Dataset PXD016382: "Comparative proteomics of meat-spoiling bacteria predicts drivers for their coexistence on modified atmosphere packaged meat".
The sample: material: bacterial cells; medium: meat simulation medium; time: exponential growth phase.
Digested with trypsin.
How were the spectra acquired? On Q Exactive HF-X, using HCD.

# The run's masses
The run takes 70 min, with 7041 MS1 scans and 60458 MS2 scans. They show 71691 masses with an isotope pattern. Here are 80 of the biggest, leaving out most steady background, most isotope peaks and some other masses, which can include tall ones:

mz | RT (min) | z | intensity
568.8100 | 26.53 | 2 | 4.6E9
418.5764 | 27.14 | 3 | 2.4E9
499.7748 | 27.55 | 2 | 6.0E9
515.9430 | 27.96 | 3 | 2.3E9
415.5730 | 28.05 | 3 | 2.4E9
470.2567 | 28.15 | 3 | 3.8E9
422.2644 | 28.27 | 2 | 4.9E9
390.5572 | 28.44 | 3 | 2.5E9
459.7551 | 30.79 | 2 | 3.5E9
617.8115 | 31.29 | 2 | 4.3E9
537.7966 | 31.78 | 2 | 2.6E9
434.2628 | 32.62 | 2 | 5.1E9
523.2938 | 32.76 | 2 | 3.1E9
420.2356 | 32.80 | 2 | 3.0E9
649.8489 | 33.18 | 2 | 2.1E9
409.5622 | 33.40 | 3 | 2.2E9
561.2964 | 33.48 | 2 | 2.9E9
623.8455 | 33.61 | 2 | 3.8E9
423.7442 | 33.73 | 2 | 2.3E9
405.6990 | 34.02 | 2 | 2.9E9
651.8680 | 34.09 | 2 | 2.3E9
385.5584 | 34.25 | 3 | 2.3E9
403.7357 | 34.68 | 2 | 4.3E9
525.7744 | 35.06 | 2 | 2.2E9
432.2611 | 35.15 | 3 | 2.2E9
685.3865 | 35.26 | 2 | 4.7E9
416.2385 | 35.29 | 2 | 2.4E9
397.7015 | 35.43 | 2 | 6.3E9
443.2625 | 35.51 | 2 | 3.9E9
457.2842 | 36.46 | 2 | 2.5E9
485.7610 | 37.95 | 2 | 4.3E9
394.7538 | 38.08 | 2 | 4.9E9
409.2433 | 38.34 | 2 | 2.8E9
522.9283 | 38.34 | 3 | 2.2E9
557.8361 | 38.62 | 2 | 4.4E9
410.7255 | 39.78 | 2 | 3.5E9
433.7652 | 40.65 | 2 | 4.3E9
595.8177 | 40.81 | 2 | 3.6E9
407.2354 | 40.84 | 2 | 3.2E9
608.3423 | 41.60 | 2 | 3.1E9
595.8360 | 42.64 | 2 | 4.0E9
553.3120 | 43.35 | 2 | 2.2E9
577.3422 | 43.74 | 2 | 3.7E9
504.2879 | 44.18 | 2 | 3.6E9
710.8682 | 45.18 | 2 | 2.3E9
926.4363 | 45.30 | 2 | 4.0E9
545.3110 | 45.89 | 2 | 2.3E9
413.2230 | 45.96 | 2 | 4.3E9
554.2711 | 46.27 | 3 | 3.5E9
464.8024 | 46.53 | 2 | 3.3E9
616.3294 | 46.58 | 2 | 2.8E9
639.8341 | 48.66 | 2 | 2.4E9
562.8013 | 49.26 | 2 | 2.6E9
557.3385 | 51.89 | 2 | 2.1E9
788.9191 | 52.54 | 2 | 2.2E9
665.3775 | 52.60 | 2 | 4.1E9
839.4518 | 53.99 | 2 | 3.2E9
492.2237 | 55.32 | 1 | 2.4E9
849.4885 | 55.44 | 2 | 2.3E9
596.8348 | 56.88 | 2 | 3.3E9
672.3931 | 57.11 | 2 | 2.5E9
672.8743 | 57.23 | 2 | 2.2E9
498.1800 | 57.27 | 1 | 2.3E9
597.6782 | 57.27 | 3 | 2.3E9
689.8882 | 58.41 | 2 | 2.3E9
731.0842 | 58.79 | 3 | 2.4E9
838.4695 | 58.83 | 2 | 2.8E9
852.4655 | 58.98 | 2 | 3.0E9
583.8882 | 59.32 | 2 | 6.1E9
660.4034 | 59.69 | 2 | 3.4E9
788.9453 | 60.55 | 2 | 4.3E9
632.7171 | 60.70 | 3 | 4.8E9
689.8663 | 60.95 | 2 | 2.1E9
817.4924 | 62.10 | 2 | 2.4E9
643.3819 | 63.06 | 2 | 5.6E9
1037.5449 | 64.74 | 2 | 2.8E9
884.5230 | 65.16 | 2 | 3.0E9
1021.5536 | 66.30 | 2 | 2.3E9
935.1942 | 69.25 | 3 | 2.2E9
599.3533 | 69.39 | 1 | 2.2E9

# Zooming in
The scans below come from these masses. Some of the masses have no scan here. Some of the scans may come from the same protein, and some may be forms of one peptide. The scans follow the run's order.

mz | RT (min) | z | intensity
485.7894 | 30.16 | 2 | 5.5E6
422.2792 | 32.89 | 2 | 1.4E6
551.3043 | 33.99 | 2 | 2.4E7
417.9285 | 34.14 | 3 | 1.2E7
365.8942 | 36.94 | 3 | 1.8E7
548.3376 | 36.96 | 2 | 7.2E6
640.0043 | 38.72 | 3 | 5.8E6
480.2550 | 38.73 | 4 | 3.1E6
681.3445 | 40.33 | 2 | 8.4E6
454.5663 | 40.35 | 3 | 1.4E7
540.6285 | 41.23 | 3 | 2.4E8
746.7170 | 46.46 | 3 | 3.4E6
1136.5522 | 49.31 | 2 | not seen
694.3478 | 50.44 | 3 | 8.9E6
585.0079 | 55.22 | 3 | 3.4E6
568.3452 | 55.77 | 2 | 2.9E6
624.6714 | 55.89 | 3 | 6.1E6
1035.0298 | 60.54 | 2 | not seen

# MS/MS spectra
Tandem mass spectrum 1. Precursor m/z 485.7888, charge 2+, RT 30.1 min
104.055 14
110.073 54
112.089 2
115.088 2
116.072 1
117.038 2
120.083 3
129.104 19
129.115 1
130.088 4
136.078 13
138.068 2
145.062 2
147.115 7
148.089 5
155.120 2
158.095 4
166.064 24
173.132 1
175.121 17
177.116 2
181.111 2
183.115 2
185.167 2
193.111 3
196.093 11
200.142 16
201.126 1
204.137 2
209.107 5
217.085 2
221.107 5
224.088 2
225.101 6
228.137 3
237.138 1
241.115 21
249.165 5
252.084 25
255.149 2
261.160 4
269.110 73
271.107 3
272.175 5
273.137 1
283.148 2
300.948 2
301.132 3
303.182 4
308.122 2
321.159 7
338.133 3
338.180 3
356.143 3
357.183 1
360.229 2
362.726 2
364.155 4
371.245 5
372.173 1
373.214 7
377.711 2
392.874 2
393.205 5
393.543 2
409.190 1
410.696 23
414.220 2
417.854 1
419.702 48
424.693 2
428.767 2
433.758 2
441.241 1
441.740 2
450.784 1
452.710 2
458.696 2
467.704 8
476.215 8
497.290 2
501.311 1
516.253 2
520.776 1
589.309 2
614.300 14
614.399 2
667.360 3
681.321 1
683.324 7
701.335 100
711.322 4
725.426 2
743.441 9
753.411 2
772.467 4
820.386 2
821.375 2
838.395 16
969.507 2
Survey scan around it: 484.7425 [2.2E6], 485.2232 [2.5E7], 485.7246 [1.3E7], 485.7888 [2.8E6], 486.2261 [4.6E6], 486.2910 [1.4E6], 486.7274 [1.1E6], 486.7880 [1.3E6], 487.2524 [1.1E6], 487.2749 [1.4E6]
Ranked matches:
1. VQELPKEK: unlikely, 30%
Protein: Zinc ABC transporter substrate-binding protein (MX635_06680, A0AAW8REK8, Carnobacterium divergens), if the peptide is right
Peak identities: 147.115 = y1 +K; 501.311 = y4 +PKE; 614.399 = y5 +L; 743.441 = y6 +E; 228.137 = b2 +VQ; 357.183 = b3 +E; 129.104 = y1-H2O; 130.088 = y1-NH3; 725.426 = y6-H2O; 200.142 = a2
Likely co-fragmented peptide: MHSEFYR, charge 2, m/z 485.22; its peaks: 175.121 = y1; 269.110 = b2; 356.143 = b3; 614.300 = y4; 701.335 = y5; 838.395 = y6

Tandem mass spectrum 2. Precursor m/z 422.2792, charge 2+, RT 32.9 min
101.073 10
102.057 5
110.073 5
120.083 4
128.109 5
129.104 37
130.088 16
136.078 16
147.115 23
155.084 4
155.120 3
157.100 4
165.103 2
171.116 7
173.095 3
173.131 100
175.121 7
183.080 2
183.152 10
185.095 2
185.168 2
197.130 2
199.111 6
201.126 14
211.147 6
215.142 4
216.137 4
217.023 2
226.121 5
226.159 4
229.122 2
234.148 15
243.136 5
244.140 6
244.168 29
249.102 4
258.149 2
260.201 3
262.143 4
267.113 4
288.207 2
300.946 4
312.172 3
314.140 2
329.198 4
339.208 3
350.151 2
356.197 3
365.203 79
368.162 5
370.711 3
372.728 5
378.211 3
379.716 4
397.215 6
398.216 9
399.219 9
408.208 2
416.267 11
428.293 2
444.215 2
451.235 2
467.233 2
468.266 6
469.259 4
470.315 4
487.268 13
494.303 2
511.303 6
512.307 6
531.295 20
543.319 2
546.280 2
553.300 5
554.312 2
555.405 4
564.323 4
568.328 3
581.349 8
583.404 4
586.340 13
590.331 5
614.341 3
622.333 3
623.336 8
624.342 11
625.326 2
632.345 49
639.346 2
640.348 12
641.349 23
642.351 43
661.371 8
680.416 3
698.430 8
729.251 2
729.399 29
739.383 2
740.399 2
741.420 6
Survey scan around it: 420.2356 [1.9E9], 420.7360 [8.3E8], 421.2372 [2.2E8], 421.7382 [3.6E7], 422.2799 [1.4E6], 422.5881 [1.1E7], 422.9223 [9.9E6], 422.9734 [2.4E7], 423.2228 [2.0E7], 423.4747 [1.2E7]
Ranked matches: none found

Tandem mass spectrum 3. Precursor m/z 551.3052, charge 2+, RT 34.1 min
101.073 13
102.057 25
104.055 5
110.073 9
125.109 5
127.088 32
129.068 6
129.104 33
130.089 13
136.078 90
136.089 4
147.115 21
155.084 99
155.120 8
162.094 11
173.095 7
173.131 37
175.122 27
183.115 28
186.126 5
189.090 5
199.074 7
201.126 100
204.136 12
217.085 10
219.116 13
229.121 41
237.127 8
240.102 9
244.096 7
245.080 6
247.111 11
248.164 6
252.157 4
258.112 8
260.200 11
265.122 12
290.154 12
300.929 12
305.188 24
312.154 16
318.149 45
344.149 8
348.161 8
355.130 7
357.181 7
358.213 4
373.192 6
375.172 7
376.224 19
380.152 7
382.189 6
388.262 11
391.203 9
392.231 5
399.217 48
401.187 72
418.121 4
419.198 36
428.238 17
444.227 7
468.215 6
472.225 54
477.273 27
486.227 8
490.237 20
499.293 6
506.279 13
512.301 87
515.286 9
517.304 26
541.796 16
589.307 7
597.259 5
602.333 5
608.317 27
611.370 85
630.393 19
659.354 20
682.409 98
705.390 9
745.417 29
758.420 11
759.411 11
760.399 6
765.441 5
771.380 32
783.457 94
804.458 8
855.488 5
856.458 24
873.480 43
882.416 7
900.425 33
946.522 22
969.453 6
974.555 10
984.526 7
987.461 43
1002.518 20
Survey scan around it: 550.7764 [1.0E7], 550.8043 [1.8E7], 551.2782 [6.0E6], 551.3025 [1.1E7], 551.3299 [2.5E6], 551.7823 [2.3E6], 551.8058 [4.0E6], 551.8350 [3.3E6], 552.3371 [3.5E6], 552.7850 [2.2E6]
Ranked matches:
1. VEQDIEQIK: probable, 90%
Protein: Probable tRNA sulfurtransferase (trmG, A0A2X0SE64)
Peak identities: 147.115 = y1 +K; 260.200 = y2 +I; 388.262 = y3 +Q; 517.304 = y4 +E; 630.393 = y5 +I; 745.417 = y6 +D; 873.480 = y7 +Q; 1002.518 = y8 +E; 229.121 = b2 +VE; 357.181 = b3 +Q; 129.104 = y1-H2O; 130.089 = y1-NH3; 499.293 = y4-H2O; 856.458 = y7-NH3; 428.238 = y7-H2O²⁺; 201.126 = a2; 101.073 = imm. Q; 102.057 = imm. E
Likely co-fragmented peptide: LSEYMTATGK, charge 2, m/z 550.78; its peaks: 204.136 = y2; 305.188 = y3; 376.224 = y4; 477.273 = y5; 608.317 = y6; 771.380 = y7; 900.425 = y8; 987.461 = y9

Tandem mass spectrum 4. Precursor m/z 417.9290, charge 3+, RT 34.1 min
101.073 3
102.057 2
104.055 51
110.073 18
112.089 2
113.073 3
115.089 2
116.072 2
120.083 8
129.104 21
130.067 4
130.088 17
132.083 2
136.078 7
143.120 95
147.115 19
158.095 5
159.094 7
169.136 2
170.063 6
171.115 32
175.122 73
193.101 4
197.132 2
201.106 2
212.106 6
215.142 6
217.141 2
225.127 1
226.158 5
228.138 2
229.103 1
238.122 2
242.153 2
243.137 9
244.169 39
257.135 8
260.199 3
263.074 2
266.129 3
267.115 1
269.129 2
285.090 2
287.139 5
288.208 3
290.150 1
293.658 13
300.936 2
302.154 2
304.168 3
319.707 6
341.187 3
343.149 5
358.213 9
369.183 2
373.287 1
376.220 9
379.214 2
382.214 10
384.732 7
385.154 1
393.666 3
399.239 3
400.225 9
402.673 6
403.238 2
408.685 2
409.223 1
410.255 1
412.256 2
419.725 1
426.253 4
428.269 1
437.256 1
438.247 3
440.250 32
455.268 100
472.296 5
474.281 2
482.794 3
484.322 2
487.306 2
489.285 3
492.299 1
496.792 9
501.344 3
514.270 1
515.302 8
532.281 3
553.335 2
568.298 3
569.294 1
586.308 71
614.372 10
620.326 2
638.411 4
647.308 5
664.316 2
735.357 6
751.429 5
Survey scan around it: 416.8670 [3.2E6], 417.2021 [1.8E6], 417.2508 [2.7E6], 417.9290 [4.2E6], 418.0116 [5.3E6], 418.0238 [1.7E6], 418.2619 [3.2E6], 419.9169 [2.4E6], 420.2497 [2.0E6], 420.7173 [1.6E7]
Ranked matches:
1. RLASSVHQLLK: confident, 99%
Protein: Probable tRNA sulfurtransferase (trmG, A0A2X0SE64)
Peak identities: 147.115 = y1 +K; 260.199 = y2 +L; 373.287 = y3 +L; 501.344 = y4 +Q; 638.411 = y5 +H; 319.707 = y5²⁺; 428.269 = b4; 515.302 = b5 +S; 614.372 = b6 +V; 751.429 = b7 +H; 376.220 = b7²⁺; 440.250 = b8²⁺ +Q; 496.792 = b9²⁺ +L; 553.335 = b10²⁺ +L; 129.104 = y1-H2O; 130.088 = y1-NH3; 484.322 = y4-NH3; 482.794 = y9-H2O²⁺; 410.255 = b4-H2O; 487.306 = a5; 412.256 = p-NH3³⁺; 101.073 = imm. Q; 110.073 = imm. H; 112.089 = imm. R-NH3

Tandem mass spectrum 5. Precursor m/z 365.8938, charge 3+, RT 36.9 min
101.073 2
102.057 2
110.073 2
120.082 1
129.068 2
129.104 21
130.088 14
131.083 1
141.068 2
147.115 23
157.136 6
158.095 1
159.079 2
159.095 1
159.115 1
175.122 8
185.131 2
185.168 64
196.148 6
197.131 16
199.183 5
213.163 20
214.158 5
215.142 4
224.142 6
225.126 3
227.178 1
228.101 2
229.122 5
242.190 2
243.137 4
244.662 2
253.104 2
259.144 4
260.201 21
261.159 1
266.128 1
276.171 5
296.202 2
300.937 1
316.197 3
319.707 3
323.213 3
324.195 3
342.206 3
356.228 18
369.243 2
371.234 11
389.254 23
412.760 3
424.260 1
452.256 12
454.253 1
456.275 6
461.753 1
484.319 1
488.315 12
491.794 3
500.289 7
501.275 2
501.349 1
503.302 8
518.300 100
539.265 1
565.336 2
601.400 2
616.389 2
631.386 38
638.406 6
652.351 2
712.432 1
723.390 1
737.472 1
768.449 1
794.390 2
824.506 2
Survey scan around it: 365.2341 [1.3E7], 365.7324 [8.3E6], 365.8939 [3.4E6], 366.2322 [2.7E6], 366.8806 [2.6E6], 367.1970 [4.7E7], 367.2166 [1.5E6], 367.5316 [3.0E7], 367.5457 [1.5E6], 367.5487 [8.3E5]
Relative to scan 4, the neutral mass is about 156.11 Da lighter. Recurring here: that scan's y1, y2, y4, y5 and y5²⁺.
Ranked matches:
1. LASSVHQLLK: confident, 99%
Protein: Probable tRNA sulfurtransferase (trmG, A0A2X0SE64)
Peak identities: 147.115 = y1 +K; 260.201 = y2 +L; 501.349 = y4 +QL; 638.406 = y5 +H; 319.707 = y5²⁺; 737.472 = y6 +V; 369.243 = y6²⁺; 824.506 = y7 +S; 412.760 = y7²⁺; 456.275 = y8²⁺ +S; 491.794 = y9²⁺ +A; 185.131 = b2 +LA; 723.390 = b7; 129.104 = y1-H2O; 130.088 = y1-NH3; 242.190 = y2-H2O; 484.319 = y4-NH3; 157.136 = a2; 101.073 = imm. Q; 110.073 = imm. H

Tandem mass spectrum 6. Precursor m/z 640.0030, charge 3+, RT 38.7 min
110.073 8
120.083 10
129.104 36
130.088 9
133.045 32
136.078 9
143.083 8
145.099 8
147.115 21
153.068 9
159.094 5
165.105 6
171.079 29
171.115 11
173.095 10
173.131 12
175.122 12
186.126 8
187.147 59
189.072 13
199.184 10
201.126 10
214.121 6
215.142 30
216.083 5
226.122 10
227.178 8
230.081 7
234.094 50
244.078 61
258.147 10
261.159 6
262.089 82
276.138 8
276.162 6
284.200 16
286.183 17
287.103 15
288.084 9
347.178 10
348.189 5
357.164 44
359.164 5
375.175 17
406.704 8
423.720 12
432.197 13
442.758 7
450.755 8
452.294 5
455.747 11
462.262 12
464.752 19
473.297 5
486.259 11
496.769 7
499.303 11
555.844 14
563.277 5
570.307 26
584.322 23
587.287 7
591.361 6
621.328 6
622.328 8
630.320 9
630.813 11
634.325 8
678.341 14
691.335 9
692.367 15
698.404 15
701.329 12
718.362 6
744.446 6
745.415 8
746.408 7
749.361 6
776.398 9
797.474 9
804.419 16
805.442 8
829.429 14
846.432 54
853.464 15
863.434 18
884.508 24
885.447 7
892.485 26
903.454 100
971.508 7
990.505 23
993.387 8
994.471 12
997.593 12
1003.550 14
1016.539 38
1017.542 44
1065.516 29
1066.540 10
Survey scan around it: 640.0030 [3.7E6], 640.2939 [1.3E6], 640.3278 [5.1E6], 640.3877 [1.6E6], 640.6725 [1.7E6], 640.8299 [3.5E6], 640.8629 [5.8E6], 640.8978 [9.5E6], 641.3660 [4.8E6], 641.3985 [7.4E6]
Ranked matches:
1. SDRDINKVWLQEGTEK: probable, 90%
Protein: 23S rRNA (Guanosine(2251)-2'-O)-methyltransferase RlmB (rlmB, A0A1D2KGZ7)
Peak identities: 147.115 = y1 +K; 276.162 = y2 +E; 563.277 = y5 +EGT; 691.335 = y6 +Q; 804.419 = y7 +L; 990.505 = y8 +W; 587.287 = b5; 701.329 = b6 +N; 829.429 = b7 +K; 464.752 = b8²⁺ +V; 129.104 = y1-H2O; 130.088 = y1-NH3; 258.147 = y2-H2O; 406.704 = b7-NH3²⁺; 455.747 = b8-H2O²⁺; 634.325 = p-NH3³⁺; 159.094 = imm. W
Likely co-fragmented peptide: TIAMSSTDGLQR, charge 2, m/z 640.33; its peaks: 175.122 = y1; 215.142 = b2; 286.183 = b3; 776.398 = y7; 863.434 = y8; 994.471 = y9; 1065.516 = y10

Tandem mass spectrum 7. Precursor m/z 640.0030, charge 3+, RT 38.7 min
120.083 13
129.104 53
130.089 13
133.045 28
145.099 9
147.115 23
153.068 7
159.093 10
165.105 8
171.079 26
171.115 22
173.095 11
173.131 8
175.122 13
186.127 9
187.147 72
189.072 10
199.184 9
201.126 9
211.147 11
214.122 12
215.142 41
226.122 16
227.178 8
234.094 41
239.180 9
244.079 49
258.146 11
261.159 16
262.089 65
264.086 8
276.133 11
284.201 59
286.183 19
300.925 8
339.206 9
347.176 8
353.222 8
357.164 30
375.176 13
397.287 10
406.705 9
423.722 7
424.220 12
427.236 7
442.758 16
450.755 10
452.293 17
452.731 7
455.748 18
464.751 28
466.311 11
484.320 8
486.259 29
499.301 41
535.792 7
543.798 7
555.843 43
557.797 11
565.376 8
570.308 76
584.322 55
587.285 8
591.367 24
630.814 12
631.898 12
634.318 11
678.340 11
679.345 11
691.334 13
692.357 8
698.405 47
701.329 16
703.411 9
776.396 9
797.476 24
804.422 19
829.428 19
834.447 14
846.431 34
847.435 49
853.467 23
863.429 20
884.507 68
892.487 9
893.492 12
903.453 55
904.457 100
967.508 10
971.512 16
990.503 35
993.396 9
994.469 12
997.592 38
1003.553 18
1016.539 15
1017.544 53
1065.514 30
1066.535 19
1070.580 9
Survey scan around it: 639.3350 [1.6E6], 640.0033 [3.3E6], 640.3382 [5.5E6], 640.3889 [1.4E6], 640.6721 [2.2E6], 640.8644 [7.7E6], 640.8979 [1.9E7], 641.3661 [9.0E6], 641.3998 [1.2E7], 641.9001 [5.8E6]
The same precursor as scan 6 and at about the same time. The peaks in common include scan 6's b5, b6, b7, b8²⁺, y1, y6, y7 and y8.
Ranked matches:
1. SDRDINKVWLQEGTEK: probable, 90%
Protein: 23S rRNA (Guanosine(2251)-2'-O)-methyltransferase RlmB (rlmB, A0A1D2KGZ7)
Peak identities: 147.115 = y1 +K; 691.334 = y6; 804.422 = y7 +L; 990.503 = y8 +W; 587.285 = b5; 701.329 = b6 +N; 829.428 = b7 +K; 464.751 = b8²⁺ +V; 557.797 = b9²⁺ +W; 129.104 = y1-H2O; 130.089 = y1-NH3; 258.146 = y2-H2O; 406.705 = b7-NH3²⁺; 455.748 = b8-H2O²⁺; 634.318 = p-NH3³⁺; 159.093 = imm. W
Likely co-fragmented peptide: IPVHMVETINK, charge 2, m/z 640.86; its peaks: 211.147 = b2; 261.159 = y2; 703.411 = y6; 834.447 = y7; 971.512 = y8; 1070.580 = y9

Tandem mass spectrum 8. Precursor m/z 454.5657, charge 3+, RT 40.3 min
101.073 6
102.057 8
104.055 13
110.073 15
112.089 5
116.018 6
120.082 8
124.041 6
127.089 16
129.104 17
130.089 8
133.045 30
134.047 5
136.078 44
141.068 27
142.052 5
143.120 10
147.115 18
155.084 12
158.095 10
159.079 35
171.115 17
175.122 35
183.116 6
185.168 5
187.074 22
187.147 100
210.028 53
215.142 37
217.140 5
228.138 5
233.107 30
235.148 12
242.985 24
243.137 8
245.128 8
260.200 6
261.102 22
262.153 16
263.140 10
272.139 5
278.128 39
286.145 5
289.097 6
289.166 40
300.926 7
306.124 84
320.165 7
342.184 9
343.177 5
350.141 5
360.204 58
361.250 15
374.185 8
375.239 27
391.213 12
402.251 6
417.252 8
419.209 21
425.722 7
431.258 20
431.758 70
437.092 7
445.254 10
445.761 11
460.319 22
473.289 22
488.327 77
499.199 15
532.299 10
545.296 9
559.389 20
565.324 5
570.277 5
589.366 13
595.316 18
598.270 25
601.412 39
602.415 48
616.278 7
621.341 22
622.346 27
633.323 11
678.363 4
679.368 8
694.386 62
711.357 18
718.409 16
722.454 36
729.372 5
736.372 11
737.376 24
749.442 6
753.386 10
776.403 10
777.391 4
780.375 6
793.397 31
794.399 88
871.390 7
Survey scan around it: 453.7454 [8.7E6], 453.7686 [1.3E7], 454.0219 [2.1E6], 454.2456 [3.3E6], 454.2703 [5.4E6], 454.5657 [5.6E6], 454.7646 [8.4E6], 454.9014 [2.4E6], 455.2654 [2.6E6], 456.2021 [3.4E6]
Ranked matches:
1. ESYHVIC[Carbamidomethyl]LAGGR: confident, 99%
Protein: Putative rhodanese-related sulfurtransferase (BTBSAS_180001, A0A2X0QGC3)
Peak identities: 175.122 = y1 +R; 289.166 = y3 +GG; 360.204 = y4 +A; 473.289 = y5 +L; 633.323 = y6 +C[Carbamidomethyl]; 616.278 = b5; 729.372 = b6 +I; 158.095 = y1-NH3; 272.139 = y3-NH3; 343.177 = y4-NH3; 499.199 = b4-H2O; 598.270 = b5-H2O; 711.357 = b6-H2O; 871.390 = b7-H2O; 102.057 = a1; 110.073 = imm. H; 112.089 = imm. R-NH3; 133.045 = imm. C(cam); 136.078 = imm. Y; 134.047 = imm. C(cam) iso1
Likely co-fragmented peptide: IGDGFIER, charge 2, m/z 453.75; its peaks: 171.115 = b2; 286.145 = b3; 417.252 = y3; 621.341 = y5; 736.372 = y6; 793.397 = y7

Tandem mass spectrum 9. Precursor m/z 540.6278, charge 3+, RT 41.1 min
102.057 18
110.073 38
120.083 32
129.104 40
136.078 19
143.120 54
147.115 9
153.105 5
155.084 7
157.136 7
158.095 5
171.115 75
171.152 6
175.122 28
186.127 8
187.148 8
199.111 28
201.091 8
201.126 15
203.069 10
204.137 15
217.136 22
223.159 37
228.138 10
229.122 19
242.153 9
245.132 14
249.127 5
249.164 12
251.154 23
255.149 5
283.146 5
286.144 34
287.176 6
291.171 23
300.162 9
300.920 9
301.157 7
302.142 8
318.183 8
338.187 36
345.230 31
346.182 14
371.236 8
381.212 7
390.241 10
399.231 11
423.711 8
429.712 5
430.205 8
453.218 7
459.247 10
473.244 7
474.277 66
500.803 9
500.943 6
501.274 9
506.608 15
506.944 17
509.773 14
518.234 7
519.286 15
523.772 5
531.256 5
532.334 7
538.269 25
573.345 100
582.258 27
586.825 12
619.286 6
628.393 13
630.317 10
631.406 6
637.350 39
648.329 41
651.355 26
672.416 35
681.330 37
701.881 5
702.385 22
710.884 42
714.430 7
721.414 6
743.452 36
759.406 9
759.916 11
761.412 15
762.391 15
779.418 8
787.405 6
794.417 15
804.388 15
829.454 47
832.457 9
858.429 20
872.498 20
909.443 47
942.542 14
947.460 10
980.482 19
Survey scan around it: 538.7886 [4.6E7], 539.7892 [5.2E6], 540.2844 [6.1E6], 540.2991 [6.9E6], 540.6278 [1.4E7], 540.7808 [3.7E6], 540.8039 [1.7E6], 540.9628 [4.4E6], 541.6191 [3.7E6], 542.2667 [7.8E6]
Ranked matches:
1. TPFTGDKEAVVEAVR as its M+1 isotope: probable, 90%
Protein: 6-phosphogluconate dehydrogenase, decarboxylating (gndA, A0A1D2LDY5)
Peak identities: 175.122 = y1 +R; 345.230 = y3 +AV; 474.277 = y4 +E; 573.345 = y5 +V; 287.176 = y5²⁺; 672.416 = y6 +V; 743.452 = y7 +A; 872.498 = y8 +E; 500.803 = y9²⁺ +K; 586.825 = y11²⁺ +GD; 637.350 = y12²⁺ +T; 710.884 = y13²⁺ +F; 759.406 = y14²⁺ +P; 506.608 = y14³⁺; 199.111 = b2 +TP; 346.182 = b3 +F; 619.286 = b6 +TGD; 947.460 = b9 +KEA; 523.772 = b10²⁺ +V; 158.095 = y1-NH3; 701.881 = y13-H2O²⁺; 429.712 = b8-H2O²⁺; 430.205 = b8-NH3²⁺; 171.115 = a2; 318.183 = a3; 300.162 = int(EAV); 301.157 = int(GDK); 399.231 = int(EAVV); 518.234 = int(PFTGD); 102.057 = imm. E; 120.083 = imm. F; 506.944 = y14³⁺ iso1; 702.385 = y13-H2O²⁺ iso1

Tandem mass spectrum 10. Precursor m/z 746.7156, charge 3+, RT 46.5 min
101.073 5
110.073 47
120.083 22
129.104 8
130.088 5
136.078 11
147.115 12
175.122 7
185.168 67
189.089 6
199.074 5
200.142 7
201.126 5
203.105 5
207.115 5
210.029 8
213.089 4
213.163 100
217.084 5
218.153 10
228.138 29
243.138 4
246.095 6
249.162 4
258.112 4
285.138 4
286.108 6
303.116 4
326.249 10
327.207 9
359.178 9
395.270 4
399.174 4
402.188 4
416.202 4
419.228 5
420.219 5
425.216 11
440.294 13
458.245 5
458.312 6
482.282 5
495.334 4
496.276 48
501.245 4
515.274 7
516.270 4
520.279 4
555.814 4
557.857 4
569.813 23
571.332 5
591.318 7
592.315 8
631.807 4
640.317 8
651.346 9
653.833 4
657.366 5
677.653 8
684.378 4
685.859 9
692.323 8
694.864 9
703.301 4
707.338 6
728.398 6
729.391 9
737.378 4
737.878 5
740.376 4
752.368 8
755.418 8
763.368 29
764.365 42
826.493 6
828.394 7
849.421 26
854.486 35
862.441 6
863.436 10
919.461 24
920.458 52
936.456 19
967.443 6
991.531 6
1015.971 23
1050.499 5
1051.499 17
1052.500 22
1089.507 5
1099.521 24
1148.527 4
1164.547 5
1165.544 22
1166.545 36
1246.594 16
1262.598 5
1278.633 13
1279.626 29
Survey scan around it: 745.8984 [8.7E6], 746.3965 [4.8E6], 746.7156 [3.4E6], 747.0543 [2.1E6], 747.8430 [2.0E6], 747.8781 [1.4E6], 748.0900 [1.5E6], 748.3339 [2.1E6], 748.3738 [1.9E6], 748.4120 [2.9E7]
Ranked matches:
1. RGVEIEAVHFYSPPYTSER as its M+1 isotope: confident, 99%
Protein: Probable tRNA sulfurtransferase (trmG, A0A2X0SE64)
Peak identities: 175.122 = y1 +R; 752.368 = y6; 849.421 = y7 +P; 425.216 = y7²⁺; 936.456 = y8 +S; 1099.521 = y9 +Y; 1246.594 = y10 +F; 692.323 = y11²⁺ +H; 684.378 = b6; 755.418 = b7 +A; 854.486 = b8 +V; 496.276 = b9²⁺ +H; 569.813 = b10²⁺ +F; 651.346 = b11²⁺ +Y; 694.864 = b12²⁺ +S; 419.228 = b8-NH3²⁺; 685.859 = b12-H2O²⁺; 826.493 = a8; 740.376 = p-H2O³⁺; 110.073 = imm. H; 120.083 = imm. F; 136.078 = imm. Y

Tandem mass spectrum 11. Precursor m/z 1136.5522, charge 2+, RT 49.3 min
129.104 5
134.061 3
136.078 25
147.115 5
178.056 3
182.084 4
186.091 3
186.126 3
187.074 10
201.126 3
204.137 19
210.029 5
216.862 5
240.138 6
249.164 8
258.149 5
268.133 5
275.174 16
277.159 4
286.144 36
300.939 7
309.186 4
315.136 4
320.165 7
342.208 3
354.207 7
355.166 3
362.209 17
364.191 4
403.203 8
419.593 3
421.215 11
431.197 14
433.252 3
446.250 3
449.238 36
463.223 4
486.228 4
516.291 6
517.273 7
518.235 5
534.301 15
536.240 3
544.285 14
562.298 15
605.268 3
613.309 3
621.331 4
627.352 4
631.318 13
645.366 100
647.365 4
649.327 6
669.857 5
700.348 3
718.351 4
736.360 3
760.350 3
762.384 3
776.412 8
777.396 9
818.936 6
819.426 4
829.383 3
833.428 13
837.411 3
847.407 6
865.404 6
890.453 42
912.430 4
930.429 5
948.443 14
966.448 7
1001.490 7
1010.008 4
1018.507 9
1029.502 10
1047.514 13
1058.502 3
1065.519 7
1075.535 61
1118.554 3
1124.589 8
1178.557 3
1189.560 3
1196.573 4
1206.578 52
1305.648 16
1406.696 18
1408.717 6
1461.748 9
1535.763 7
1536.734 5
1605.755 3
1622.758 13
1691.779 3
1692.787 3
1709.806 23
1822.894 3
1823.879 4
Ranked matches:
1. EGVYISSETVMGQGGMPVSSAGK as its M+1 isotope: confident, 99%
Protein: Probable tRNA sulfurtransferase (trmG, A0A2X0SE64)
Peak identities: 147.115 = y1 +K; 204.137 = y2 +G; 275.174 = y3 +A; 362.209 = y4 +S; 449.238 = y5 +S; 645.366 = y7 +PV; 776.412 = y8 +M; 833.428 = y9 +G; 890.453 = y10 +G; 1018.507 = y11 +Q; 1075.535 = y12 +G; 1206.578 = y13 +M; 1305.648 = y14 +V; 1406.696 = y15 +T; 1622.758 = y17 +SE; 1709.806 = y18 +S; 1822.894 = y19 +I; 187.074 = b2 +EG; 286.144 = b3 +V; 562.298 = b5 +YI; 649.327 = b6 +S; 736.360 = b7 +S; 865.404 = b8 +E; 966.448 = b9 +T; 1065.519 = b10 +V; 1196.573 = b11 +M; 129.104 = y1-H2O; 186.126 = y2-H2O; 627.352 = y7-H2O; 1001.490 = y11-NH3; 1058.502 = y12-NH3; 1189.560 = y13-NH3; 1605.755 = y17-NH3; 1691.779 = y18-H2O; 1692.787 = y18-NH3; 268.133 = b3-H2O; 431.197 = b4-H2O; 544.285 = b5-H2O; 631.318 = b6-H2O; 718.351 = b7-H2O; 948.443 = b9-H2O; 1047.514 = b10-H2O; 1178.557 = b11-H2O; 258.149 = a3; 534.301 = a5; 621.331 = a6; 837.411 = a8; 186.091 = int(GQ); 201.126 = int(IS); 249.164 = int(YI-CO); 277.159 = int(YI); 320.165 = int(GVY); 364.191 = int(YIS); 433.252 = int(GVYI); 136.078 = imm. Y

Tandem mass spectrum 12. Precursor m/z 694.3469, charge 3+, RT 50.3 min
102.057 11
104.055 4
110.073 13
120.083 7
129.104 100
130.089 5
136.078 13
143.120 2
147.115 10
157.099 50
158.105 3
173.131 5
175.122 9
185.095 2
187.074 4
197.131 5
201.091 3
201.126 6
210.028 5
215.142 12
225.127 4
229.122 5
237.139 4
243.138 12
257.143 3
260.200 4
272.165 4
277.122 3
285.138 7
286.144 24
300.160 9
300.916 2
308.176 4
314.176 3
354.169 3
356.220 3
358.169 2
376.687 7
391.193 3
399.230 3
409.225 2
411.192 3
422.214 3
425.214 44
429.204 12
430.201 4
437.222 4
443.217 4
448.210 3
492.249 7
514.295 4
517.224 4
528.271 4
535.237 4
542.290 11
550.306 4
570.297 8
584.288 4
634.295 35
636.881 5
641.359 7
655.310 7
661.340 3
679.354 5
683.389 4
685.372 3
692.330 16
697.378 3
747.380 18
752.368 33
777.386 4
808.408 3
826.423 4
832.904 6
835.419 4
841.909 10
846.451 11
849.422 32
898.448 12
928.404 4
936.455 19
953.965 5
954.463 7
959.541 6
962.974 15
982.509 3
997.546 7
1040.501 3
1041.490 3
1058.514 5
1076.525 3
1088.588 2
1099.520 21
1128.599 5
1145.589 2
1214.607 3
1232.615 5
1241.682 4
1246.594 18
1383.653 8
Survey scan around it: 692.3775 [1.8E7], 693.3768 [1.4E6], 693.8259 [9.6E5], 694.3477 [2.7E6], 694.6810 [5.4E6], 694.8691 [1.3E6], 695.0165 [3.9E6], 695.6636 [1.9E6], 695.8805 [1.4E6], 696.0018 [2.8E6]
Ranked matches:
1. GVEIEAVHFYSPPYTSER: confident, 99%
Protein: Probable tRNA sulfurtransferase (trmG, A0A2X0SE64)
Peak identities: 175.122 = y1 +R; 492.249 = y4 +TSE; 655.310 = y5 +Y; 752.368 = y6 +P; 376.687 = y6²⁺; 849.422 = y7 +P; 425.214 = y7²⁺; 936.455 = y8 +S; 1099.520 = y9 +Y; 1246.594 = y10 +F; 1383.653 = y11 +H; 692.330 = y11²⁺; 777.386 = y13²⁺ +AV; 841.909 = y14²⁺ +E; 898.448 = y15²⁺ +I; 962.974 = y16²⁺ +E; 157.099 = b2 +GV; 286.144 = b3 +E; 399.230 = b4 +I; 528.271 = b5 +E; 982.509 = b9; 1145.589 = b10 +Y; 1232.615 = b11 +S; 953.965 = b17²⁺; 832.904 = y14-H2O²⁺; 954.463 = y16-NH3²⁺; 1214.607 = b11-H2O; 129.104 = a2; 185.095 = int(SP); 201.091 = int(EA); 201.126 = int(VE-CO); 215.142 = int(EI-CO); 225.127 = int(EI-H2O); 229.122 = int(VE); 237.139 = int(VH); 243.138 = int(EI); 257.143 = int(HF-CO); 285.138 = int(HF); 300.160 = int(EAV); 308.176 = int(AVH); 314.176 = int(IEA); 437.222 = int(EAVH); 443.217 = int(EIEA); 535.237 = int(HFYS); 102.057 = imm. E; 110.073 = imm. H; 120.083 = imm. F; 136.078 = imm. Y; 158.105 = b2 iso1

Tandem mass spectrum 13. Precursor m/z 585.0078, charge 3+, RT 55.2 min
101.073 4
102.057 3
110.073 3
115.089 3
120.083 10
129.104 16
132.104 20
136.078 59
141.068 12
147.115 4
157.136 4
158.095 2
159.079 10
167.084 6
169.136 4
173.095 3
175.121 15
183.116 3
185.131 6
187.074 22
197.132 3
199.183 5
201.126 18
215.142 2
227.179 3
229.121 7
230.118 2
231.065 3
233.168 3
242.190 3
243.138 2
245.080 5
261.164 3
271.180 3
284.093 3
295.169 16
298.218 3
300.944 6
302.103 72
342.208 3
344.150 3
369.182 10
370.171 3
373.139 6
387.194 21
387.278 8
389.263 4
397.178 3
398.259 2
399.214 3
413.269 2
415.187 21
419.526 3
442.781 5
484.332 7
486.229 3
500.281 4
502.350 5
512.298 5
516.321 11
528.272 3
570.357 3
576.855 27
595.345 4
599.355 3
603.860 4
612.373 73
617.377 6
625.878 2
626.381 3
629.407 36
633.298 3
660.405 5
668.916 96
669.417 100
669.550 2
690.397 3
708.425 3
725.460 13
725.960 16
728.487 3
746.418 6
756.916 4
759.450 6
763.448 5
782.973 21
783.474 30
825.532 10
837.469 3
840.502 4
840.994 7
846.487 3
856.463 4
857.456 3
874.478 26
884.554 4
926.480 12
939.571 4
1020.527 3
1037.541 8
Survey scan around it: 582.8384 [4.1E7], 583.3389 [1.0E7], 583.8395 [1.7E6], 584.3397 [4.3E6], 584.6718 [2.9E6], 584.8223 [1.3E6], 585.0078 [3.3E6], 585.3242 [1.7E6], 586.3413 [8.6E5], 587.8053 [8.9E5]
Ranked matches:
1. ADDIIAGRNPVLEVLR as its M+2 isotope: confident, 99%
Protein: 23S rRNA (Guanosine(2251)-2'-O)-methyltransferase RlmB (rlmB, A0A1D2KGZ7)
Peak identities: 175.121 = y1 +R; 387.278 = y3 +VL; 516.321 = y4 +E; 629.407 = y5 +L; 825.532 = y7 +PV; 413.269 = y7²⁺; 939.571 = y8 +N; 576.855 = y10²⁺ +GR; 612.373 = y11²⁺ +A; 668.916 = y12²⁺ +I; 725.460 = y13²⁺ +I; 782.973 = y14²⁺ +D; 187.074 = b2 +AD; 302.103 = b3 +D; 415.187 = b4 +I; 528.272 = b5 +I; 926.480 = b9; 158.095 = y1-NH3; 271.180 = y2-NH3; 603.860 = y11-NH3²⁺; 660.405 = y12-NH3²⁺; 284.093 = b3-H2O; 397.178 = b4-H2O; 159.079 = a2; 387.194 = a4; 500.281 = a5; 157.136 = int(IA-CO); 169.136 = int(PV-CO); 185.131 = int(IA); 197.132 = int(PV); 199.183 = int(II-CO); 201.126 = int(DI-CO); 215.142 = int(LE-CO); 227.179 = int(II); 229.121 = int(DI); 231.065 = int(DD); 243.138 = int(LE); 298.218 = int(IIA); 342.208 = int(DII); 344.150 = int(DDI); 398.259 = int(IAGR); 399.214 = int(AGRN); 102.057 = imm. E; 669.417 = y12²⁺ iso1; 725.960 = y13²⁺ iso1; 783.474 = y14²⁺ iso1

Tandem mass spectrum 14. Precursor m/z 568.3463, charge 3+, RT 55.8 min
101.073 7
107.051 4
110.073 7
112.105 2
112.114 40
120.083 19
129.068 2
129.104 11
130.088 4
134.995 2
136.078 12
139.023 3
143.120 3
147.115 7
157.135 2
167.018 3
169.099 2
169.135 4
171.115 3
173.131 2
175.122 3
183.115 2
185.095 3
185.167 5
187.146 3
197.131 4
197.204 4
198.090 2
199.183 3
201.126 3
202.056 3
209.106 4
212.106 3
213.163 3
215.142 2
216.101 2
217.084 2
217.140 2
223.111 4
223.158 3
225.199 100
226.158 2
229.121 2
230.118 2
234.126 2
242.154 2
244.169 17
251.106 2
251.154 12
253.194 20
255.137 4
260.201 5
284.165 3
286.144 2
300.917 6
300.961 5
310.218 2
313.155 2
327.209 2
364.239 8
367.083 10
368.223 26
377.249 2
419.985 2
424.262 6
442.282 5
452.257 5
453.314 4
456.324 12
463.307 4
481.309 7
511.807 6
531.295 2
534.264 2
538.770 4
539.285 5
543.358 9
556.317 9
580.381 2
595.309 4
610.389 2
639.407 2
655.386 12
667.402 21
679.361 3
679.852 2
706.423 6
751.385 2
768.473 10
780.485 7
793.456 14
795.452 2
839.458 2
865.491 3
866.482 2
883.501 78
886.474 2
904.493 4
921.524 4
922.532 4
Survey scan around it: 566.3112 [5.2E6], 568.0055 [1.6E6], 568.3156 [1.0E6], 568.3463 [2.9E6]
Ranked matches:
1. LHLVFGIQSYSPVIK as its M+2 isotope: probable, 90%
Protein: Probable tRNA sulfurtransferase (trmG, A0A2X0SE64)
Peak identities: 147.115 = y1 +K; 260.201 = y2 +I; 456.324 = y4 +PV; 543.358 = y5 +S; 706.423 = y6 +Y; 793.456 = y7 +S; 921.524 = y8 +Q; 251.154 = b2 +LH; 364.239 = b3 +L; 463.307 = b4 +V; 667.402 = b6 +FG; 780.485 = b7 +I; 129.104 = y1-H2O; 130.088 = y1-NH3; 904.493 = y8-NH3; 452.257 = y8-H2O²⁺; 223.158 = a2; 639.407 = a6; 284.165 = int(SPV); 310.218 = int(PVI); 101.073 = imm. Q; 110.073 = imm. H; 120.083 = imm. F; 136.078 = imm. Y; 922.532 = y8 iso1

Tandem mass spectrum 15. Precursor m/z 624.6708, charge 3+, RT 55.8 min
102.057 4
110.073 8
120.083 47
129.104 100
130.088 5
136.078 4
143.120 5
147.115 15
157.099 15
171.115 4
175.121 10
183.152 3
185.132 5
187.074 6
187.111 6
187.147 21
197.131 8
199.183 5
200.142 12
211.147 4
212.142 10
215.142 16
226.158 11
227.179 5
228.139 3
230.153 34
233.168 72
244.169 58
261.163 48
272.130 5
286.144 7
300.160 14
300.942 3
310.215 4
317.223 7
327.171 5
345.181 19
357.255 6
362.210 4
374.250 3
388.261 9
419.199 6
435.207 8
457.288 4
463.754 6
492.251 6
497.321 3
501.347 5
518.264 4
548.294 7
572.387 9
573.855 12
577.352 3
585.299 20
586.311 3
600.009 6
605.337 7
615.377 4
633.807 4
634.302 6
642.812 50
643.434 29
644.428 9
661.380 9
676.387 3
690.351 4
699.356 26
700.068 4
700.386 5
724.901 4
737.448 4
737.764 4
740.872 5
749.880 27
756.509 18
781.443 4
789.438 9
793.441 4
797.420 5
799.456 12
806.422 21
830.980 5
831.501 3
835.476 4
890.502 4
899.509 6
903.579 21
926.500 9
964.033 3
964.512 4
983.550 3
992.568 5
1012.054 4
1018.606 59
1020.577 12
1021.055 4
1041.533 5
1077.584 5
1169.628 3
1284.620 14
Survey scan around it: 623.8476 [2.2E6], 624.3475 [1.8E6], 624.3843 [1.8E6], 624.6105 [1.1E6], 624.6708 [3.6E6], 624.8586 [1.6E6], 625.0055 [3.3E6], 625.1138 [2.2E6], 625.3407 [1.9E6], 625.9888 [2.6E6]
Ranked matches:
1. LFITLN[Deamidated]GADHQLIMER: confident, 99%
Protein: Probable tRNA sulfurtransferase (trmG, A0A2X0SE64)
Peak identities: 175.121 = y1 +R; 435.207 = y3 +ME; 548.294 = y4 +I; 661.380 = y5 +L; 789.438 = y6 +Q; 926.500 = y7 +H; 463.754 = y7²⁺; 1041.533 = y8 +D; 585.299 = y10²⁺ +GA; 1284.620 = y11 +N[Deamidated]; 642.812 = y11²⁺; 699.356 = y12²⁺ +L; 749.880 = y13²⁺ +T; 806.422 = y14²⁺ +I; 261.163 = b2 +LF; 374.250 = b3 +I; 633.807 = y11-H2O²⁺; 634.302 = y11-NH3²⁺; 690.351 = y12-H2O²⁺; 740.872 = y13-H2O²⁺; 797.420 = y14-H2O²⁺; 457.288 = b4-H2O; 233.168 = a2; 286.144 = int(LN[Deamidated]G); 362.210 = int(FIT); 102.057 = imm. E; 110.073 = imm. H; 120.083 = imm. F

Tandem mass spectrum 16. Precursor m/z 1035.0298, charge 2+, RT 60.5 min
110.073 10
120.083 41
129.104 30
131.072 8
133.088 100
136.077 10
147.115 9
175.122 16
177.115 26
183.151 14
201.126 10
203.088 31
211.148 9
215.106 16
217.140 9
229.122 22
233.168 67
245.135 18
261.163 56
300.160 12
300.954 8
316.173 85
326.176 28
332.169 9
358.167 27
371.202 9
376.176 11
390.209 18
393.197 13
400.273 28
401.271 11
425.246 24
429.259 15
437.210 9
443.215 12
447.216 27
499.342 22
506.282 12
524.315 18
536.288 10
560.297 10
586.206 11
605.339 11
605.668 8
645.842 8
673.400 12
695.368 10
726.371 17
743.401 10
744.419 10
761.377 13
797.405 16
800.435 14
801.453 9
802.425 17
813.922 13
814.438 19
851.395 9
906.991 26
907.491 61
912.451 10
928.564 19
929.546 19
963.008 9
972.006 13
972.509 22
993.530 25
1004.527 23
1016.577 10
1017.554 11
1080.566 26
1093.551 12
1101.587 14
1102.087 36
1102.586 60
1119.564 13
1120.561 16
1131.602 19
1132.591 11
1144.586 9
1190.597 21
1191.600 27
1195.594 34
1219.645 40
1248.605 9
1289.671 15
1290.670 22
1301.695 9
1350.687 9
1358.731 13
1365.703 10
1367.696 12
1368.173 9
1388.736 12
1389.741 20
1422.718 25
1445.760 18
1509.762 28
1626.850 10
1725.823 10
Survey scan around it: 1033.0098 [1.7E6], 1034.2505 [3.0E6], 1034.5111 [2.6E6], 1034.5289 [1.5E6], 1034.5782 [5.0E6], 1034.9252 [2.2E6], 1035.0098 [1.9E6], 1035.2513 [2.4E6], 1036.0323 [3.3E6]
Ranked matches:
1. AMLMLSGGIDSPVAGYLAM[Oxidation]R: confident, 99%
Protein: Probable tRNA sulfurtransferase (trmG, A0A2X0SE64)
Peak identities: 175.122 = y1 +R; 393.197 = y3 +AM[Oxidation]; 506.282 = y4 +L; 726.371 = y6 +GY; 797.405 = y7 +A; 993.530 = y9 +PV; 1080.566 = y10 +S; 1195.594 = y11 +D; 1365.703 = y13 +GI; 1422.718 = y14 +G; 1509.762 = y15 +S; 203.088 = b2 +AM; 316.173 = b3 +L; 447.216 = b4 +M; 560.297 = b5 +L; 761.377 = b8 +SGG; 1131.602 = y11-CH4SO; 1290.670 = y12-H2O; 645.842 = y12-H2O²⁺; 1301.695 = y13-CH4SO; 1358.731 = y14-CH4SO; 1445.760 = y15-CH4SO; 332.169 = int(MLS); 376.176 = int(MLM); 136.077 = imm. Y

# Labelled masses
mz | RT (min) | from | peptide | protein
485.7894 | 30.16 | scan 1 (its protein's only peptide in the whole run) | VQELPKEK (only a guess) | Zinc ABC transporter substrate-binding protein (A0AAW8REK8), if the peptide is right (rests on one peptide)
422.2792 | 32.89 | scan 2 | no label | -
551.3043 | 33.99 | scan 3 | VEQDIEQIK | trmG
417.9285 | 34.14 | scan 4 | RLASSVHQLLK | trmG
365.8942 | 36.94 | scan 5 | LASSVHQLLK | trmG
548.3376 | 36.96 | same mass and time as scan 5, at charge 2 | LASSVHQLLK | trmG
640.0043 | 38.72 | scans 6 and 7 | SDRDINKVWLQEGTEK | rlmB
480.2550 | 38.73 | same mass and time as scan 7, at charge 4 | SDRDINKVWLQEGTEK | rlmB
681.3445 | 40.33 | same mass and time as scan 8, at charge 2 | ESYHVIC[Carbamidomethyl]LAGGR | Putative rhodanese-related sulfurtransferase (A0A2X0QGC3)
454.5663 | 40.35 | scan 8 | ESYHVIC[Carbamidomethyl]LAGGR | Putative rhodanese-related sulfurtransferase (A0A2X0QGC3)
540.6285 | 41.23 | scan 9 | TPFTGDKEAVVEAVR as its M+1 isotope | gndA
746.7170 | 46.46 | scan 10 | RGVEIEAVHFYSPPYTSER as its M+1 isotope | trmG
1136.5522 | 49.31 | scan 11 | EGVYISSETVMGQGGMPVSSAGK as its M+1 isotope | trmG
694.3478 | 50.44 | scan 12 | GVEIEAVHFYSPPYTSER | trmG
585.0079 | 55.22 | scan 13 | ADDIIAGRNPVLEVLR as its M+2 isotope | rlmB
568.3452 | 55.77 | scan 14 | LHLVFGIQSYSPVIK as its M+2 isotope | trmG
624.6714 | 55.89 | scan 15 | LFITLN[Deamidated]GADHQLIMER | trmG
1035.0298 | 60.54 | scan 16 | AMLMLSGGIDSPVAGYLAM[Oxidation]R | trmG

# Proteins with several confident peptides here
- Scans 3, 4, 5, 10, 11, 12, 14, 15 and 16: 9 peptides of Probable tRNA sulfurtransferase (trmG, A0A2X0SE64). These scans cover residues 27-37, 51-90 and 159-220 of its 405 residues.
- Scans 6, 7 and 13: 2 peptides of 23S rRNA (Guanosine(2251)-2'-O)-methyltransferase RlmB (rlmB, A0A1D2KGZ7). These scans cover residues 2-33 of its 247 residues.